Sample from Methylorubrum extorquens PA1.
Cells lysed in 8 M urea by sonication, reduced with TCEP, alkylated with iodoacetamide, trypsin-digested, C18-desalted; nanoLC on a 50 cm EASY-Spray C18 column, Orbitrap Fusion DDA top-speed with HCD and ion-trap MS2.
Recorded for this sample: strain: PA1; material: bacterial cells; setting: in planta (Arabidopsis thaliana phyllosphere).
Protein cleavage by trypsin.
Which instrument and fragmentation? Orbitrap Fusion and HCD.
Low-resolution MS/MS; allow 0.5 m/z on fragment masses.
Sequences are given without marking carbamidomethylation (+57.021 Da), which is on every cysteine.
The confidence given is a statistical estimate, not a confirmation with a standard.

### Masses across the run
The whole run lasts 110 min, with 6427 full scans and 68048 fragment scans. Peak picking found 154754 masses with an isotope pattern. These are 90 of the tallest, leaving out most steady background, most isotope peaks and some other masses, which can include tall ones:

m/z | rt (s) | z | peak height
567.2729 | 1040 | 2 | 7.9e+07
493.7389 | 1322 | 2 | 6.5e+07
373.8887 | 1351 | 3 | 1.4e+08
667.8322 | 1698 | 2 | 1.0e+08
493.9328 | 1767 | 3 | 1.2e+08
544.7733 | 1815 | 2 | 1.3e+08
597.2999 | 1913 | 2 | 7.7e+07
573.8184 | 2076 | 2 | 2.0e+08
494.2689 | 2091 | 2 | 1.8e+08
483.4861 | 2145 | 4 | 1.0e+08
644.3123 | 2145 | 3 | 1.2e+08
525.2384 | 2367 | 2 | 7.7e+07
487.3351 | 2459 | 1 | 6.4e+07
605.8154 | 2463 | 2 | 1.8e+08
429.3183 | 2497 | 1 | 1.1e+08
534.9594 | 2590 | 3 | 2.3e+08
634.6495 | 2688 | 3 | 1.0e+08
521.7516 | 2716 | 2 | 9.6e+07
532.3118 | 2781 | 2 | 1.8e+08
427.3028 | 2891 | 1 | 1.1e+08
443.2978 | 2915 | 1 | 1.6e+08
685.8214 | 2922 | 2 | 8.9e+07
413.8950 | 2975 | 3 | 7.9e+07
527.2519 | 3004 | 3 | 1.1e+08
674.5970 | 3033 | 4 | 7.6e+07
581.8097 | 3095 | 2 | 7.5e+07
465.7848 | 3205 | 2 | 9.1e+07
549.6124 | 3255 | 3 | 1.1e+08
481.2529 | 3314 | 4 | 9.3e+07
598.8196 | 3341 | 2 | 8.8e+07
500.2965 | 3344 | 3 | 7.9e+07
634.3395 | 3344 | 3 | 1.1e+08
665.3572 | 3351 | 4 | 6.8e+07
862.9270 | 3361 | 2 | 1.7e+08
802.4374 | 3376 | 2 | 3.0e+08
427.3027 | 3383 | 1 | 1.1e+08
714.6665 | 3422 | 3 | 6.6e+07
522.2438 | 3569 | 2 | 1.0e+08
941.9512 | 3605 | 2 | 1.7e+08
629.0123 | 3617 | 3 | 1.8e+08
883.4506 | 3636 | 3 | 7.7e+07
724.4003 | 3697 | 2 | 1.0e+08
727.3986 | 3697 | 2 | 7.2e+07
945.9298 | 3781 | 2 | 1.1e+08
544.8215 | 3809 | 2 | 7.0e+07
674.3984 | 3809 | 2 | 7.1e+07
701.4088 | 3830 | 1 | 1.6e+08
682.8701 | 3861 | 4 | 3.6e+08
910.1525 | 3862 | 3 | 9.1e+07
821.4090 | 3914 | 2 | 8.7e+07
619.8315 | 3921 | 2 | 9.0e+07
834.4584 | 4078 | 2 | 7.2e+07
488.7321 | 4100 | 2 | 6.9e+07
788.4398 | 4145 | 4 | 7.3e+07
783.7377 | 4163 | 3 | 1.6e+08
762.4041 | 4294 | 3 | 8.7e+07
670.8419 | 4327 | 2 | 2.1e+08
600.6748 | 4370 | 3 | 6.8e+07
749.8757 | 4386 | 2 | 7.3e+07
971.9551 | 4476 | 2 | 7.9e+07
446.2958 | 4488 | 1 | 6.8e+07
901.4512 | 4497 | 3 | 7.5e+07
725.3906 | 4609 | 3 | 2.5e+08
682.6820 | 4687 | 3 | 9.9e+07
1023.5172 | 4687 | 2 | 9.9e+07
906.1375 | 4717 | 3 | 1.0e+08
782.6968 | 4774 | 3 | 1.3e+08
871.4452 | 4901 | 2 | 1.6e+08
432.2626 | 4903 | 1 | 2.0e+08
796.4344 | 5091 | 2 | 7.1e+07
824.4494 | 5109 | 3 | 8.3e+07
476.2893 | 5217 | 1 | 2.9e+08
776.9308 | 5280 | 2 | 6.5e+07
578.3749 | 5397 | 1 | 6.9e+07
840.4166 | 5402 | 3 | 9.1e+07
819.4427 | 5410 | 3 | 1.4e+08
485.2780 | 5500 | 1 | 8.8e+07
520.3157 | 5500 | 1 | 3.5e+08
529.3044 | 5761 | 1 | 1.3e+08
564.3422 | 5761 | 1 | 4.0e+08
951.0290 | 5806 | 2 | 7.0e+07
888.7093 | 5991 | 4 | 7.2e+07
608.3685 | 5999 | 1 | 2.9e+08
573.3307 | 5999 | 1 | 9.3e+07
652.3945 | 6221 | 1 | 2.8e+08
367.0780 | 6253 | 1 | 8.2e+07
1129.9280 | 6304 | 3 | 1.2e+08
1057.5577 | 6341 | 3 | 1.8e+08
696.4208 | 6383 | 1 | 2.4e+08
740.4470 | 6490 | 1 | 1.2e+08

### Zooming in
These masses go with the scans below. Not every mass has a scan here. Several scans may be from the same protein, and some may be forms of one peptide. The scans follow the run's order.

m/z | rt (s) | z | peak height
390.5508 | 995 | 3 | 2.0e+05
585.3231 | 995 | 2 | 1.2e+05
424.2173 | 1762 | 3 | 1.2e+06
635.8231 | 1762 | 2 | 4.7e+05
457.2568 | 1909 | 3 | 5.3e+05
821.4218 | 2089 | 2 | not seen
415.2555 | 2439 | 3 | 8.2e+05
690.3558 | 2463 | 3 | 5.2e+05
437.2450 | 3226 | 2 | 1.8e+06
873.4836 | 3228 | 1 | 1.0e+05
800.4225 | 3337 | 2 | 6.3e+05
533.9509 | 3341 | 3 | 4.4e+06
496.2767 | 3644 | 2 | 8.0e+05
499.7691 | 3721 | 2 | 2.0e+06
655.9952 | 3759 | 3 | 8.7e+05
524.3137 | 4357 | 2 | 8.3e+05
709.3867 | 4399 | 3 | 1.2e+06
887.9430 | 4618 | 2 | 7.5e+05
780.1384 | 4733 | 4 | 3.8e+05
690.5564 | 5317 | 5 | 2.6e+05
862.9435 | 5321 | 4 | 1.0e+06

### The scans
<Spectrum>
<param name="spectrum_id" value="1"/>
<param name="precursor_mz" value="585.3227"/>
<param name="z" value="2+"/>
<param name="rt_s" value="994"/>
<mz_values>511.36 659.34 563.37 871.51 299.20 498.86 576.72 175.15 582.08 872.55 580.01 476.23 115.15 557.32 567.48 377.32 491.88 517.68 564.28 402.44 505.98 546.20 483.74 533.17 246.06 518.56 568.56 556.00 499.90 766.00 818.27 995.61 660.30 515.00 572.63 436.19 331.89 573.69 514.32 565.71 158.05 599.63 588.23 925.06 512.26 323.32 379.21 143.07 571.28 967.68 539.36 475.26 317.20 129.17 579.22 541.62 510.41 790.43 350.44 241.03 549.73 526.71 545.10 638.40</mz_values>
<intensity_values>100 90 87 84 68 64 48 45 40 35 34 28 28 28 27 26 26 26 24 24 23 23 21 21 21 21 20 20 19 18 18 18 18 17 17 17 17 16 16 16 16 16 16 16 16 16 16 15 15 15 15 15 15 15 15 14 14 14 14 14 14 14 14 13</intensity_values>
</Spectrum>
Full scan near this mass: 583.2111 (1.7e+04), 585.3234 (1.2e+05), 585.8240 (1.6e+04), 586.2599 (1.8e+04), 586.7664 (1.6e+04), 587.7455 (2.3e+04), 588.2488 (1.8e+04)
Possible identities:
1. AARPDALGTAAR - 99%
Peaks accounted for: 115.15 a_2; 143.07 b_2; 158.05 y_1-17; 175.15 y_1; 246.06 y_2; 299.20 b_3; 317.20 y_3; 379.21 b_4-17; 475.26 y_5; 511.36 b_5; 512.26 b_5 isotope; 514.32 y_10(2+); 576.72 precursor-18(2+); 582.08 b_6; 588.23 y_6; 659.34 y_7; 660.30 y_7 isotope; 871.51 y_9; 872.55 y_9 isotope; 995.61 b_11

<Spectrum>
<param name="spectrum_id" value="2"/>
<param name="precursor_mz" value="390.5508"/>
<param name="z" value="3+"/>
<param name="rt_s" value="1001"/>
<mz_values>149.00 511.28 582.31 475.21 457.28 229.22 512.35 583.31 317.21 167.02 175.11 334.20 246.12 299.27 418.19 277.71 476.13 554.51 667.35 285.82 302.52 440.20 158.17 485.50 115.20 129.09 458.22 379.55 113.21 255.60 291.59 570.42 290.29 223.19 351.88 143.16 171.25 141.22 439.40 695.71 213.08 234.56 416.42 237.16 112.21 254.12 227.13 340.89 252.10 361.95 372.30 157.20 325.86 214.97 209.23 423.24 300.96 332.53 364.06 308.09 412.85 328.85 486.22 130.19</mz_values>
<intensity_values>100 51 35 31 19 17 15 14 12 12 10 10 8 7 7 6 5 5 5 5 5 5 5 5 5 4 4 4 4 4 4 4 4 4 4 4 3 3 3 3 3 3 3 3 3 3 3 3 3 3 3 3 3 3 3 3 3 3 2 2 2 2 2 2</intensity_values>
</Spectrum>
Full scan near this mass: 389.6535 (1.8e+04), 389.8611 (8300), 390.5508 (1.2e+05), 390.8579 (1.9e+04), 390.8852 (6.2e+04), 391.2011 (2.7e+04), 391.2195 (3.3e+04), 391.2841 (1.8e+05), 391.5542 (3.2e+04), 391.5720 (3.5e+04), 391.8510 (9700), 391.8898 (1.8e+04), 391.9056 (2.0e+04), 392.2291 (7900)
The same neutral mass as scan 1, in a different charge state and at about the same time. Shared peaks include scan 1's b_2, b_5, b_6, y_1, y_2, y_3 and y_5.
Possible identities:
1. AARPDALGTAAR - 99%
Peaks accounted for: 143.16 b_2; 175.11 y_1; 229.22 y_2-17 or y_5-18(2+); 246.12 y_2; 317.21 y_3; 457.28 y_5-18; 475.21 y_5; 476.13 y_5 isotope; 511.28 b_5; 512.35 b_5 isotope; 582.31 b_6; 583.31 b_6 isotope

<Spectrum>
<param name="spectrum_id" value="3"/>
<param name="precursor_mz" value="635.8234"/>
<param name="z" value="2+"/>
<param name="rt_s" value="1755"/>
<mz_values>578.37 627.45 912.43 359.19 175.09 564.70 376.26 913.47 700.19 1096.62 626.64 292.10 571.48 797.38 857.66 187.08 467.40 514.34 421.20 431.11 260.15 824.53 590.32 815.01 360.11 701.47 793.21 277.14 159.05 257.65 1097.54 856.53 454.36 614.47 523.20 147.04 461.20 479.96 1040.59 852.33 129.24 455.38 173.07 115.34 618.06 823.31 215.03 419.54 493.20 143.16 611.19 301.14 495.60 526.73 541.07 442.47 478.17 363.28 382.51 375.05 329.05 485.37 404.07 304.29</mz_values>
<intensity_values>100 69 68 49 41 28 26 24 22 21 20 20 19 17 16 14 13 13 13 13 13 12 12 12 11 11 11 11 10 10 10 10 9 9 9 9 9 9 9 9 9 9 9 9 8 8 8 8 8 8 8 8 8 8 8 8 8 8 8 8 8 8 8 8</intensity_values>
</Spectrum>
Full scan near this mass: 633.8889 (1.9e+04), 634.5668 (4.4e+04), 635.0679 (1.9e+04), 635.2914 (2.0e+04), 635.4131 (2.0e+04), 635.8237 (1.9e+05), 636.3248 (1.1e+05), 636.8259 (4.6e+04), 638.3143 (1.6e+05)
Possible identities:
1. DVAREPEDLAR - 99%
Peaks accounted for: 175.09 y_1; 187.08 a_2; 215.03 b_2; 359.19 y_3; 360.11 y_3 isotope; 442.47 b_4; 571.48 b_5; 578.37 y_10(2+); 700.19 y_6; 797.38 b_7; 912.43 b_8; 913.47 b_8 isotope; 1096.62 b_10; 1097.54 b_10 isotope

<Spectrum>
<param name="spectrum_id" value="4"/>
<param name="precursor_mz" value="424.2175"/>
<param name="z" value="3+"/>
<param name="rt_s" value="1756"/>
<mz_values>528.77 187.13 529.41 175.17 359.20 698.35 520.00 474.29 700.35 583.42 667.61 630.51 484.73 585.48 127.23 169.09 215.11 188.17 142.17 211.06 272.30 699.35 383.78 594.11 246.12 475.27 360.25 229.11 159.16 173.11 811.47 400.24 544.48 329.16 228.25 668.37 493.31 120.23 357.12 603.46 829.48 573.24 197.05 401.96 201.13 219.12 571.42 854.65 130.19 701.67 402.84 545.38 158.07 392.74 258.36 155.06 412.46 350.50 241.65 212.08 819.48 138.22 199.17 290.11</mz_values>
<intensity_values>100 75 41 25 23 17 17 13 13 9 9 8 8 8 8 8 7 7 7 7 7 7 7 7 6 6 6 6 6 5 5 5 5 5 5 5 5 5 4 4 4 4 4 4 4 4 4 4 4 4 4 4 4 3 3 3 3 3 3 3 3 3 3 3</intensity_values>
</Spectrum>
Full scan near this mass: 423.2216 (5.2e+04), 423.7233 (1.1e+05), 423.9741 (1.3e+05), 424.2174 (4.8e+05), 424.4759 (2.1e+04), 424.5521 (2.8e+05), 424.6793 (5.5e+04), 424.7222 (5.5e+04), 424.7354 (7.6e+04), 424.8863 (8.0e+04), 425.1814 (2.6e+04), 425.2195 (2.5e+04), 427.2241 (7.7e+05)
Same neutral mass as scan 3, in a different charge state and at about the same time. Shared peaks include that scan's b_2, b_5, y_1, y_3 and y_6.
Possible identities:
1. DVAREPEDLAR - 99%
Peaks accounted for: 158.07 y_1-17; 175.17 y_1; 187.13 a_2; 197.05 b_2-18; 215.11 b_2; 246.12 y_2; 359.20 y_3; 360.25 y_3 isotope; 474.29 y_4; 484.73 y_8-17(2+) or y_8-18(2+); 493.31 y_8(2+); 520.00 y_9-18(2+); 528.77 y_9(2+); 571.42 b_5; 700.35 y_6; 829.48 y_7

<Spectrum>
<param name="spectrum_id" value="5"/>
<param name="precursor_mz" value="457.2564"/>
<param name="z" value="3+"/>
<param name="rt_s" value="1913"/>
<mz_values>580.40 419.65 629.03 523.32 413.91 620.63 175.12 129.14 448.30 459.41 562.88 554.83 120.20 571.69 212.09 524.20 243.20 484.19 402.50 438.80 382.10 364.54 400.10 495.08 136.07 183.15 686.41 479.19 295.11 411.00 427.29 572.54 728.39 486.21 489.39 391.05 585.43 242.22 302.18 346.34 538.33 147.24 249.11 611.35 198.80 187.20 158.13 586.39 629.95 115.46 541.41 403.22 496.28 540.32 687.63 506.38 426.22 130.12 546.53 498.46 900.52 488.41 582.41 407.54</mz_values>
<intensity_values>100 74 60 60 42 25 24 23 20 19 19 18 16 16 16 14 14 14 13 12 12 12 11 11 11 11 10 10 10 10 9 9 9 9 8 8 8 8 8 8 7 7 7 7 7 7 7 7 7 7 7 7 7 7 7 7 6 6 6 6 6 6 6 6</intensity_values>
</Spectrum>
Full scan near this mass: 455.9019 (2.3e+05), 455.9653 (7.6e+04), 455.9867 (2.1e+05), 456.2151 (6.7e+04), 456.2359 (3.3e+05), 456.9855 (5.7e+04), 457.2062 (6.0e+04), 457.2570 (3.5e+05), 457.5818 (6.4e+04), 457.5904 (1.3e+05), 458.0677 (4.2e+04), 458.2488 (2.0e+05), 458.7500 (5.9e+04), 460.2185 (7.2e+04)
Possible identities:
1. LPNGALSVESARR - 99%
Peaks accounted for: 158.13 y_1-17; 175.12 y_1; 183.15 a_2; 382.10 b_4; 402.50 y_3 or y_7(2+); 419.65 y_12(3+); 459.41 y_8(2+); 489.39 y_4; 495.08 y_9(2+); 523.32 y_10(2+); 580.40 y_11(2+); 629.03 y_12(2+); 900.52 y_8-17

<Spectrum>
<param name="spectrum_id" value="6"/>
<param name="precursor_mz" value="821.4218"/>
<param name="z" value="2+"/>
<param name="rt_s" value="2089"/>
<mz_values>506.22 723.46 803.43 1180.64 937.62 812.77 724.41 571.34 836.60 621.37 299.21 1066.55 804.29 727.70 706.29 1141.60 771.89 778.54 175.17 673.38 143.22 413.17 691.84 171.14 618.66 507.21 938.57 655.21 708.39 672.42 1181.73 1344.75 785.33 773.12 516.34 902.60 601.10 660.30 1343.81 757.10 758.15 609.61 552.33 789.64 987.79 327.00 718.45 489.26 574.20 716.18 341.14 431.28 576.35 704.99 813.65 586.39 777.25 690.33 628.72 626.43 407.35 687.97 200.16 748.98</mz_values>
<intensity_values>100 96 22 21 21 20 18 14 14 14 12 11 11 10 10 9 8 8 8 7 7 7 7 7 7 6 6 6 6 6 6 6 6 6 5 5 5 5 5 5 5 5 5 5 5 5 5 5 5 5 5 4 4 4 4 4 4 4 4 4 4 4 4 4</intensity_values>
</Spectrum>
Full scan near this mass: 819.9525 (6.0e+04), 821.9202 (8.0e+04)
Possible identities:
1. VAQYNETLPGGVTHR - 99%
Peaks accounted for: 143.22 a_2; 171.14 b_2; 175.17 y_1; 299.21 b_3; 413.17 y_3; 552.33 y_5-17; 576.35 b_5; 626.43 y_6; 672.42 y_12(2+); 723.46 y_7; 724.41 y_7 isotope; 771.89 y_14(2+); 812.77 precursor-18(2+); 836.60 y_8; 902.60 b_8-17; 937.62 y_9; 938.57 y_9 isotope; 1066.55 y_10; 1180.64 y_11; 1181.73 y_11 isotope; 1343.81 y_12

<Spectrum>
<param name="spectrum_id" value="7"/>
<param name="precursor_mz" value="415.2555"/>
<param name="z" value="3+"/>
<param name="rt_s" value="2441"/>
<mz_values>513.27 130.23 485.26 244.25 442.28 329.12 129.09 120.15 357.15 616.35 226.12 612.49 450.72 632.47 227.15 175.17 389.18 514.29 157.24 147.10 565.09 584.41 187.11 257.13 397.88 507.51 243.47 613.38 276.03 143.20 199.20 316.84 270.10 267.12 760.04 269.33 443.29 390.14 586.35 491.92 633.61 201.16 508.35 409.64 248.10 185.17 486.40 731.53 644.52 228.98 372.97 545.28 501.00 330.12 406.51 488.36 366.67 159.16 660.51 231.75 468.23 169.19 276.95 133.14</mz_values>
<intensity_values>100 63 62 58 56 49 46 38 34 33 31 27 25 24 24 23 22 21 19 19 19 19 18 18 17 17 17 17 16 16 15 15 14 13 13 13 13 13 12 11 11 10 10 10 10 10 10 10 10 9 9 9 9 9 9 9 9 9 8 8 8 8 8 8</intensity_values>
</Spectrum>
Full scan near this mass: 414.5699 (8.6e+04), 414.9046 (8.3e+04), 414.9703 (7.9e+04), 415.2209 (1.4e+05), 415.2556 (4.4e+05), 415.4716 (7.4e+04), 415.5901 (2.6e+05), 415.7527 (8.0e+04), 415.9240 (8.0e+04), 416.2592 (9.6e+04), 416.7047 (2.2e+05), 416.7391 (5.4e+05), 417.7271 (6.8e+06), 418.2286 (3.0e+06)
Possible identities:
1. RGDIAVFKLPK - 99%
Peaks accounted for: 120.15 immonium F; 129.09 a_1 or y_1-18; 147.10 y_1; 226.12 y_2-18; 244.25 y_2; 257.13 b_5(2+); 316.84 y_5(2+); 329.12 b_3; 357.15 y_3; 442.28 b_4; 443.29 b_4 isotope; 485.26 y_4; 486.40 y_4 isotope; 501.00 b_9(2+); 513.27 b_5; 514.29 b_5 isotope; 612.49 b_6; 632.47 y_5; 633.61 y_5 isotope; 731.53 y_6

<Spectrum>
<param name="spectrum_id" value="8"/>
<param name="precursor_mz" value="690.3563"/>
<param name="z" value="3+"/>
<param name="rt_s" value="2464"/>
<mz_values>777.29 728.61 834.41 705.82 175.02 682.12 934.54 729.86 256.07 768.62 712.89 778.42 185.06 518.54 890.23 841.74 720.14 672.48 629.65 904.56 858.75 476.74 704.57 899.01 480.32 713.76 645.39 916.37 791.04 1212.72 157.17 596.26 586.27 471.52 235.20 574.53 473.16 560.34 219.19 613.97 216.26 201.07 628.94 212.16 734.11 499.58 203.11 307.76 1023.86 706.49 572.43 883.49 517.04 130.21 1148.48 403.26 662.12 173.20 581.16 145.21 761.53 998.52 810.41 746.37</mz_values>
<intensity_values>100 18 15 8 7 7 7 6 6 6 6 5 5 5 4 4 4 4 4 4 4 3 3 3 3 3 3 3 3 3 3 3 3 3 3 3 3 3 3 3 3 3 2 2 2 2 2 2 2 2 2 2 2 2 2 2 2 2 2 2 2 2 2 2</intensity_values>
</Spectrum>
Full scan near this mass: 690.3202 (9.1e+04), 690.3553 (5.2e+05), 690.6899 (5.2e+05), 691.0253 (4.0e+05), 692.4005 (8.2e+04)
Possible identities:
1. TTAENPPQEEDLAVATVRK - 90%
Peaks accounted for: 175.02 a_2; 185.06 b_2-18; 203.11 b_2; 403.26 b_4; 596.26 b_6-18; 728.61 y_13(2+); 777.29 y_14(2+); 834.41 b_16(2+) or y_15(2+)

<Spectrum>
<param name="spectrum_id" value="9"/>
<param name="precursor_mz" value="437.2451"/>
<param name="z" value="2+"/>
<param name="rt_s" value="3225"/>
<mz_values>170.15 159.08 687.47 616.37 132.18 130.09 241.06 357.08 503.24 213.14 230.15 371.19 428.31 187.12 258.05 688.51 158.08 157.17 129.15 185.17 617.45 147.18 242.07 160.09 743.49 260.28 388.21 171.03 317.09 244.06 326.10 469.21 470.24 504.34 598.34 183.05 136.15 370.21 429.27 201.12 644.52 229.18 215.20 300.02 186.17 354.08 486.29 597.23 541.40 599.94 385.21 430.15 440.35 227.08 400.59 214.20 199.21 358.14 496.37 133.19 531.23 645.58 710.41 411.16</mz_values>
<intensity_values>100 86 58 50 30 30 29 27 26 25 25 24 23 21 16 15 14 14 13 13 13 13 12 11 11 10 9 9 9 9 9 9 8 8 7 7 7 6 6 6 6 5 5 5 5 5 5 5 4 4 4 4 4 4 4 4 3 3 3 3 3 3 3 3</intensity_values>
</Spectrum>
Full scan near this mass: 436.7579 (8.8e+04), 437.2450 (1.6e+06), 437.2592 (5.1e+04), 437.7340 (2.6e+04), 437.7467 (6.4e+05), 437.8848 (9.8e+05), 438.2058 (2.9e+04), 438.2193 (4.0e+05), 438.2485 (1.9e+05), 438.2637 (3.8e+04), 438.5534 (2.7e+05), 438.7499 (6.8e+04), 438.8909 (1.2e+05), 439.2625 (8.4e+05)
Possible identities:
1. WAIDQLK - 99%
Peaks accounted for: 129.15 y_1-18; 130.09 y_1-17; 147.18 y_1; 230.15 a_2; 258.05 b_2; 260.28 y_2; 370.21 y_3-18; 371.19 b_3; 388.21 y_3; 428.31 precursor-18(2+); 503.24 y_4; 504.34 y_4 isotope; 597.23 b_5-17; 598.34 y_5-18; 616.37 y_5; 617.45 y_5 isotope; 687.47 y_6; 688.51 y_6 isotope; 710.41 b_6-17

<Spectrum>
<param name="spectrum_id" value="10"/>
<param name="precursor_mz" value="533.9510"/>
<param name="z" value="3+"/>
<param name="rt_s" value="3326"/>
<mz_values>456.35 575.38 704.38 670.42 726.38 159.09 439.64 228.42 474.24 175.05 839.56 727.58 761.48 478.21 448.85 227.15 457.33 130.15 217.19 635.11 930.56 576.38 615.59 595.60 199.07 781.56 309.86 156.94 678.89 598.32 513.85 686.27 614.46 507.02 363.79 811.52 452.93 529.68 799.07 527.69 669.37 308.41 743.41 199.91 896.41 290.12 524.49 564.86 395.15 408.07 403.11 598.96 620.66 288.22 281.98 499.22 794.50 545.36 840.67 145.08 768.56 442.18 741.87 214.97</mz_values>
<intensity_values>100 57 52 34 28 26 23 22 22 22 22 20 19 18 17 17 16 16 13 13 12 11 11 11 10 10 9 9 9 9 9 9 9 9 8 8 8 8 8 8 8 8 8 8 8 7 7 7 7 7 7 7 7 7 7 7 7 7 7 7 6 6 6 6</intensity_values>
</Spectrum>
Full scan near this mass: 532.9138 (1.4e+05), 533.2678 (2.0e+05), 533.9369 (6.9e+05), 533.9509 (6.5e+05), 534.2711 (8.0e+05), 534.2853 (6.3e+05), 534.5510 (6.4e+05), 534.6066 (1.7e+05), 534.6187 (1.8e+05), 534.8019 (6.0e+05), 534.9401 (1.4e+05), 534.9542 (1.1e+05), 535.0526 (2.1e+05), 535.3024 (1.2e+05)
Possible identities:
1. KSDFPEPETLPAIR - 99%
Peaks accounted for: 175.05 y_1; 199.07 b_2-17; 448.85 y_8(2+); 456.35 y_4; 457.33 y_4 isotope; 478.21 b_4; 575.38 b_5; 576.38 b_5 isotope; 670.42 y_6; 686.27 b_6-18; 704.38 b_6; 896.41 y_8; 930.56 b_8

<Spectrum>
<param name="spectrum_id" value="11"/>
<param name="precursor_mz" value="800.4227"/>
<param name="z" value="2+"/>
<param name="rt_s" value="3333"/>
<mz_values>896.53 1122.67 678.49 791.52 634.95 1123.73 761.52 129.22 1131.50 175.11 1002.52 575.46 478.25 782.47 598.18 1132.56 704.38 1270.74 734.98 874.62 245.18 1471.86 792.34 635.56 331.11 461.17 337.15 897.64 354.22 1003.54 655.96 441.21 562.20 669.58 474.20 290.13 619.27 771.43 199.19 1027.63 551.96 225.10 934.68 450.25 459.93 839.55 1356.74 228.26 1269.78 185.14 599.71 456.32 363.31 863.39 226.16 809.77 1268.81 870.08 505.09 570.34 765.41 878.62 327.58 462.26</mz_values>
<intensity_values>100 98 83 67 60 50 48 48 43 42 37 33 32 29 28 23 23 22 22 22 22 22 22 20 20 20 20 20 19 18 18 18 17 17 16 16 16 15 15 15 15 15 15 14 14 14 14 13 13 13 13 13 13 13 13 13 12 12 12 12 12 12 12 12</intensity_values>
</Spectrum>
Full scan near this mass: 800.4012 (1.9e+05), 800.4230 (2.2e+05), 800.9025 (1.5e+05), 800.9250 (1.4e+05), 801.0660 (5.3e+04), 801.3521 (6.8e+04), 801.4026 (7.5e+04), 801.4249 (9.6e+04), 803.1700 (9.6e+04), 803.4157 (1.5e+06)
The same neutral mass as scan 10, at another charge and at about the same time. Recurring here: that scan's b_4, b_5, b_6, y_1, y_4 and y_8.
Possible identities:
1. KSDFPEPETLPAIR - 99%
Peaks accounted for: 175.11 y_1; 199.19 b_2-17; 331.11 b_3; 450.25 a_4; 456.32 y_4; 461.17 b_4-17; 478.25 b_4; 575.46 b_5; 635.56 y_11(2+); 704.38 b_6; 782.47 y_7-17; 791.52 precursor-18(2+); 896.53 y_8; 897.64 y_8 isotope; 1122.67 y_10; 1123.73 y_10 isotope; 1269.78 y_11; 1471.86 y_13

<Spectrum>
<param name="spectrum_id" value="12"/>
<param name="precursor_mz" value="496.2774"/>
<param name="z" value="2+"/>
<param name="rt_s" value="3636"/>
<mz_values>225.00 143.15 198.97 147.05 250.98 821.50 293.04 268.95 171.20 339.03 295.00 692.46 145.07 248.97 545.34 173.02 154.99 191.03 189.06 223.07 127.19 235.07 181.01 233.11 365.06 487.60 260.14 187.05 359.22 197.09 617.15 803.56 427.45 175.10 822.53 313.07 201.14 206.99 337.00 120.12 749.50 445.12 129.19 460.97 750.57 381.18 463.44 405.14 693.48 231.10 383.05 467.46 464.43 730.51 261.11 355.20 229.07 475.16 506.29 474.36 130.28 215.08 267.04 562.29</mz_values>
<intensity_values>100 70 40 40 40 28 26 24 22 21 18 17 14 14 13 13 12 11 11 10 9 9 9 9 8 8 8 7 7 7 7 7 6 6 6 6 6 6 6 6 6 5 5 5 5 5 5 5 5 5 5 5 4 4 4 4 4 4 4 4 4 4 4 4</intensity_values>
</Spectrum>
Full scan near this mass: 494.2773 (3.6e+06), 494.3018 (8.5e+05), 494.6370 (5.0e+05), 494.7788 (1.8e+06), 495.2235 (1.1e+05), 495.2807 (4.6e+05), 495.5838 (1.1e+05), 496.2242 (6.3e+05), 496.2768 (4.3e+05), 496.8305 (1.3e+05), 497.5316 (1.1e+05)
Possible identities:
1. AVEFADVLK - 99%
Peaks accounted for: 120.12 immonium F; 129.19 y_1-18; 143.15 a_2; 147.05 y_1; 171.20 b_2; 359.22 y_3; 474.36 y_4; 545.34 y_5; 692.46 y_6; 693.48 y_6 isotope; 803.56 y_7-18; 821.50 y_7; 822.53 y_7 isotope

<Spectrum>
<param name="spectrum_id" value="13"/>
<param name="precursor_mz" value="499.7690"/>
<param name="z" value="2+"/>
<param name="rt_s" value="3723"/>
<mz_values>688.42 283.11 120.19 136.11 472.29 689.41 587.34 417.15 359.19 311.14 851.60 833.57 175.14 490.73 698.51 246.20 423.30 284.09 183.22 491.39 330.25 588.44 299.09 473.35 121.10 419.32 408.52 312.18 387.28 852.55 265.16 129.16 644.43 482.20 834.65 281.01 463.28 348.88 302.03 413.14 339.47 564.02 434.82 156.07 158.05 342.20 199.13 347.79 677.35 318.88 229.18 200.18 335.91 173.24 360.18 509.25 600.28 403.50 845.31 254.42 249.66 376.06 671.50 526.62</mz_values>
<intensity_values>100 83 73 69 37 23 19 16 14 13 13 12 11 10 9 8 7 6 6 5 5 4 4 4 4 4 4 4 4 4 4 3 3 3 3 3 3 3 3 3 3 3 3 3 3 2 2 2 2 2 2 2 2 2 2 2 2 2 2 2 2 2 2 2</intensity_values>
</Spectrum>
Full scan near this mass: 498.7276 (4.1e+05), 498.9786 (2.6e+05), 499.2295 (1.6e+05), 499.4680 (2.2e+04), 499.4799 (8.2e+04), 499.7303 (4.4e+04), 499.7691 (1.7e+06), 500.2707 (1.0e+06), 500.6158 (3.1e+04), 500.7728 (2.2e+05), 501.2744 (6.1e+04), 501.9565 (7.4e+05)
Possible identities:
1. FYTDLLAR - 99%
Peaks accounted for: 136.11 immonium Y; 175.14 y_1; 229.18 y_2-17; 246.20 y_2; 283.11 a_2; 311.14 b_2; 342.20 y_3-17; 359.19 y_3; 360.18 y_3 isotope; 417.15 y_7-18(2+); 472.29 y_4; 473.35 y_4 isotope; 490.73 precursor-18(2+); 509.25 b_4-18; 587.34 y_5; 588.44 y_5 isotope; 688.42 y_6; 689.41 y_6 isotope; 851.60 y_7; 852.55 y_7 isotope

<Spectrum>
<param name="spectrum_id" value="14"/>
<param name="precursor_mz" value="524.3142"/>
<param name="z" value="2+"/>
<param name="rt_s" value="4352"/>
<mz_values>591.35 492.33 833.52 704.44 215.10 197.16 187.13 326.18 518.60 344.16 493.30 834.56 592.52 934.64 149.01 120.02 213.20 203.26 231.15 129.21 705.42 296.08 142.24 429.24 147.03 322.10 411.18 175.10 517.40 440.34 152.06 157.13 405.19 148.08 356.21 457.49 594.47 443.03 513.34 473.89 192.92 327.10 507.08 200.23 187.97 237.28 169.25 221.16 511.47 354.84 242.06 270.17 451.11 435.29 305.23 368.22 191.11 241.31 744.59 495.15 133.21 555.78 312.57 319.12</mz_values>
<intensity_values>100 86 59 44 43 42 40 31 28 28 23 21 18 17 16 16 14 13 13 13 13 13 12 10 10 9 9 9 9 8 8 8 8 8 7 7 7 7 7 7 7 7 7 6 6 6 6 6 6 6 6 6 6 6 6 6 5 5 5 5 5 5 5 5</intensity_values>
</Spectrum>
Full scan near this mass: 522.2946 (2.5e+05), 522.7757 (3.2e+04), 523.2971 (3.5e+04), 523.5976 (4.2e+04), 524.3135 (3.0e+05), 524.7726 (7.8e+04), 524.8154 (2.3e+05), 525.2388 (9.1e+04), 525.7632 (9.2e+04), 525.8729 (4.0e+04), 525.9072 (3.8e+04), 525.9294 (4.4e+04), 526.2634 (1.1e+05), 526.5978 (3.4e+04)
Possible identities:
1. LTEIVGLFR - 99%
Peaks accounted for: 120.02 immonium F; 157.13 y_1-18; 175.10 y_1; 187.13 a_2; 197.16 b_2-18; 215.10 b_2; 305.23 y_2-17; 322.10 y_2; 326.18 b_3-18; 344.16 b_3; 429.24 a_4; 435.29 y_3; 492.33 y_4; 493.30 y_4 isotope; 591.35 y_5; 592.52 y_5 isotope; 704.44 y_6; 705.42 y_6 isotope; 833.52 y_7; 834.56 y_7 isotope; 934.64 y_8

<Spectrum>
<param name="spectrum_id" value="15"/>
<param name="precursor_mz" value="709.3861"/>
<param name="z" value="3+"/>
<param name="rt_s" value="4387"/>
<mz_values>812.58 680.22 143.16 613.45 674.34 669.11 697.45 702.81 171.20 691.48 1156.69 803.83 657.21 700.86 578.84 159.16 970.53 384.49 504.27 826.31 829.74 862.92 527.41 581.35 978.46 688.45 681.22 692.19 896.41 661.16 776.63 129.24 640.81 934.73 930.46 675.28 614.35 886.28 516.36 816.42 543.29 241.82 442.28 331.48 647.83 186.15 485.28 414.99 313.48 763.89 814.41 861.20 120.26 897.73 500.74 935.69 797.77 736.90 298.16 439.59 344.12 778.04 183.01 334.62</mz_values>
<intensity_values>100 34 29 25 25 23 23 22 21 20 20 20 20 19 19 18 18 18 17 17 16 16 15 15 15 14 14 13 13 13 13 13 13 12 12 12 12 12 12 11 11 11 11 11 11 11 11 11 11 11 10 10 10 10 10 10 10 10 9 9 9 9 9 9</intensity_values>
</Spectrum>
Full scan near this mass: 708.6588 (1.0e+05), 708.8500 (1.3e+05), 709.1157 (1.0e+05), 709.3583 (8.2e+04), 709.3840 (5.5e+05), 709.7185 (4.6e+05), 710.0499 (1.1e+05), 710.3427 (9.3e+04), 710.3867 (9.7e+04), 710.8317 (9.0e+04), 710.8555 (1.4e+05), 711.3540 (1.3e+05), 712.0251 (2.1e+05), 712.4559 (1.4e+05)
Possible identities:
1. AVANFPITGVSVGHYPELVR - 99%
Peaks accounted for: 120.26 immonium F; 143.16 a_2; 171.20 b_2; 485.28 b_5-18; 516.36 y_4; 578.84 y_10(2+) or b_12(2+); 613.45 y_5; 614.35 y_5 isotope; 657.21 y_12(2+); 763.89 y_14(2+); 776.63 y_6; 812.58 y_15(2+); 814.41 b_8; 886.28 y_16(2+); 970.53 y_8; 1156.69 y_10 or b_12

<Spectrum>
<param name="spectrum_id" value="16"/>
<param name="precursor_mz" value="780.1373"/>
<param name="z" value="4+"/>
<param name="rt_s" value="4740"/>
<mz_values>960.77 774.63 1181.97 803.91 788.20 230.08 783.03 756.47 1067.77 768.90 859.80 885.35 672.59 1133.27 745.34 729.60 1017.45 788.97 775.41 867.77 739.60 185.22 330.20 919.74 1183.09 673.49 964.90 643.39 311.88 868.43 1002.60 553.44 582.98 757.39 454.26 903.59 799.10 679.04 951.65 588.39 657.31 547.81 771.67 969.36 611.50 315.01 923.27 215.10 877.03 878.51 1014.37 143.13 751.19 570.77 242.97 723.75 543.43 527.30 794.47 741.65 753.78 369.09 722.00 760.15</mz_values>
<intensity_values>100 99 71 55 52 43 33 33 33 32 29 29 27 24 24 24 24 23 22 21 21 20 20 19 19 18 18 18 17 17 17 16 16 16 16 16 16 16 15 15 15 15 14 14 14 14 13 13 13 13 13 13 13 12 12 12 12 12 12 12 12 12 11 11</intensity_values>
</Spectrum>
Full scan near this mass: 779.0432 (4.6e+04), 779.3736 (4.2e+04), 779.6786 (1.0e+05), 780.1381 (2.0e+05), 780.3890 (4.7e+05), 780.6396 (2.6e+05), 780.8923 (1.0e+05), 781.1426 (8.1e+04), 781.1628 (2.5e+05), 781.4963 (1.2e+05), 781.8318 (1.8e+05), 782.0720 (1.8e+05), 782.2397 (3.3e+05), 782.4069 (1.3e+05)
Possible identities:
1. TQLQDAVPMTLGQEFDGFHATIKEDVAR - 90%
Peaks accounted for: 230.08 b_2; 454.26 b_4-17; 657.31 b_6; 672.59 y_12(2+) or y_18-18(3+); 756.47 b_7; 757.39 b_7 isotope; 788.20 y_21(3+); 960.77 y_17(2+); 1002.60 y_9; 1017.45 y_18(2+); 1067.77 y_19(2+); 1133.27 y_20(2+); 1181.97 y_21(2+)

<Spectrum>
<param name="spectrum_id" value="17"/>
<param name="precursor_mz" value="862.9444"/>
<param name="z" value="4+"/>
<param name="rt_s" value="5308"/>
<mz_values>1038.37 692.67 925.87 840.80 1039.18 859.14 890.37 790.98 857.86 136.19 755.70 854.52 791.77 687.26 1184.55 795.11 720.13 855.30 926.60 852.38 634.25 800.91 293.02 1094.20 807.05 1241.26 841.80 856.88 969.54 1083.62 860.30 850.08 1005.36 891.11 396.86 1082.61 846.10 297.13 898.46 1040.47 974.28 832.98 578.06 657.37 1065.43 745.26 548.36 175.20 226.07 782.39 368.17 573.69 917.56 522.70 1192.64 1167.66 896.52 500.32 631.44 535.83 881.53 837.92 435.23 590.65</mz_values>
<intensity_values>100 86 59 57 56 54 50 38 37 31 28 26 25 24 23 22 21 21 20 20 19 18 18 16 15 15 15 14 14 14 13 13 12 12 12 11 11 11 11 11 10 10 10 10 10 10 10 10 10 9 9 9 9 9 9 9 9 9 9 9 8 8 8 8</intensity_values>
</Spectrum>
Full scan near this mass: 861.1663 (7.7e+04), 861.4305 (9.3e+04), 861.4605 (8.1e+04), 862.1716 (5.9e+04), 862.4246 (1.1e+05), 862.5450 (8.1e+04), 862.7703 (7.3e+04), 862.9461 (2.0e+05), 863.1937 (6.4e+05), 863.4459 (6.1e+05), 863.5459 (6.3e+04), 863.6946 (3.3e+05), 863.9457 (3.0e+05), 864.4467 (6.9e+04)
Possible identities:
1. ANAGDAEGLVALYEPQAVVAAGDIVATGHDEIRR - 90%
Peaks accounted for: 136.19 immonium Y; 175.20 y_1; 297.13 b_4-17; 500.32 b_6; 692.67 y_20(3+); 720.13 y_13(2+); 790.98 y_15(2+); 840.80 y_16(2+); 890.37 y_17(2+); 898.46 b_10; 925.87 y_18(2+) or b_19-18(2+); 969.54 b_11; 1038.37 y_20(2+); 1082.61 b_12; 1184.55 y_22(2+)

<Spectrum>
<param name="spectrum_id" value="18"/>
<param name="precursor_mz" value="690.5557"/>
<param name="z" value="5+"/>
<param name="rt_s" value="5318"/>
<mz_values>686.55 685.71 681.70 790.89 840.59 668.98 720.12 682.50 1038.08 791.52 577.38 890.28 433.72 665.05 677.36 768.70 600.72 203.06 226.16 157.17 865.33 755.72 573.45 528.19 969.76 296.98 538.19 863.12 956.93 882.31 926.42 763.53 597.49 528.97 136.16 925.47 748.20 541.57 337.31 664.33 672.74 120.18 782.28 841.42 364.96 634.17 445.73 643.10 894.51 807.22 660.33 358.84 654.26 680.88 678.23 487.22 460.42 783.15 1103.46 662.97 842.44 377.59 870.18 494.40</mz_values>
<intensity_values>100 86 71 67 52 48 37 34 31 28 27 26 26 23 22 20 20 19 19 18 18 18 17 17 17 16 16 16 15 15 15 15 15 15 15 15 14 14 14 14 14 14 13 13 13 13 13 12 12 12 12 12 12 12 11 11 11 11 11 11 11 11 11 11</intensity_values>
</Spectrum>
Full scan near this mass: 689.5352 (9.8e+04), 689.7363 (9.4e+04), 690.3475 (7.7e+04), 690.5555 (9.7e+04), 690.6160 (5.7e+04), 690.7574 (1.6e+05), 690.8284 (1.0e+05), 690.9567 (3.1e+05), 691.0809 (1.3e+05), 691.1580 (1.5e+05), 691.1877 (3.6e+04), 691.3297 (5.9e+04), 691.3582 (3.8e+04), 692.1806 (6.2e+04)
The same neutral mass as scan 17, at another charge and at about the same time. Shared peaks include that scan's b_11, y_13(2+), y_16(2+), y_17(2+) and y_20(2+).
Possible identities:
1. ANAGDAEGLVALYEPQAVVAAGDIVATGHDEIRR - 90%
Peaks accounted for: 136.16 immonium Y; 528.19 y_9(2+); 573.45 y_4; 634.17 y_11(2+); 686.55 b_8; 720.12 y_13(2+); 755.72 y_14(2+); 840.59 y_16(2+); 890.28 y_17(2+); 969.76 b_11; 1038.08 y_20(2+)

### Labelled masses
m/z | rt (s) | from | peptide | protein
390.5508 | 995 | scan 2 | AARPDALGTAAR | aspA
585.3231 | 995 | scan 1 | AARPDALGTAAR | aspA
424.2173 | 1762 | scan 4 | DVAREPEDLAR | Uncharacterized protein (A0A1S1NQN7)
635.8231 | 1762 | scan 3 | DVAREPEDLAR | Uncharacterized protein (A0A1S1NQN7)
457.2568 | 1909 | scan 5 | LPNGALSVESARR | Uncharacterized protein (A0A1S1NQN7)
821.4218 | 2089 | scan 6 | VAQYNETLPGGVTHR | lepB
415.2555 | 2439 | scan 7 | RGDIAVFKLPK | lepB
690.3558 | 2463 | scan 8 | TTAENPPQEEDLAVATVRK | aspA
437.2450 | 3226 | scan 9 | WAIDQLK | Uncharacterized protein (A0A1S1NQN7)
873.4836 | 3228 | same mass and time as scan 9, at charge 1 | WAIDQLK | Uncharacterized protein (A0A1S1NQN7)
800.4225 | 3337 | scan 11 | KSDFPEPETLPAIR | Uncharacterized protein (A0A1S1NQN7)
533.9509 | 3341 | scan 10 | KSDFPEPETLPAIR | Uncharacterized protein (A0A1S1NQN7)
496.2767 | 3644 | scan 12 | AVEFADVLK | aspA
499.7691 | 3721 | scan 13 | FYTDLLAR | Uncharacterized protein (A0A1S1NQN7)
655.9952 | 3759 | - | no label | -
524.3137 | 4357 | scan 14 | LTEIVGLFR | aspA
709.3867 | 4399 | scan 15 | AVANFPITGVSVGHYPELVR | aspA
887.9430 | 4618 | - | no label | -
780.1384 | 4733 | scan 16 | TQLQDAVPMTLGQEFDGFHATIKEDVAR | aspA
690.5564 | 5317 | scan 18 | ANAGDAEGLVALYEPQAVVAAGDIVATGHDEIRR | Uncharacterized protein (A0A1S1NQN7)
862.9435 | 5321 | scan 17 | ANAGDAEGLVALYEPQAVVAAGDIVATGHDEIRR | Uncharacterized protein (A0A1S1NQN7)

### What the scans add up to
- Scans 1, 2, 8, 12, 14, 15 and 16: 6 peptides of Aspartate ammonia-lyase (Aspartase) (aspA, A0A2N9AL84, Methylorubrum extorquens). These scans cover residues 67-97, 130-149, 278-286 and 290-326 of its 575 residues.
- Scans 3, 4, 5, 9, 10, 11, 13, 17 and 18: 6 peptides of Uncharacterized protein (BK022_27070, A0A1S1NQN7, Methylorubrum extorquens). These scans cover residues 7-17, 23-78, 89-101 and 109-115 of its 122 residues.
- Scans 6 and 7: 2 peptides of Signal peptidase I (lepB, A0AAX3WNU3, Methylorubrum extorquens). These scans cover residues 104-114 and 166-180 of its 268 residues.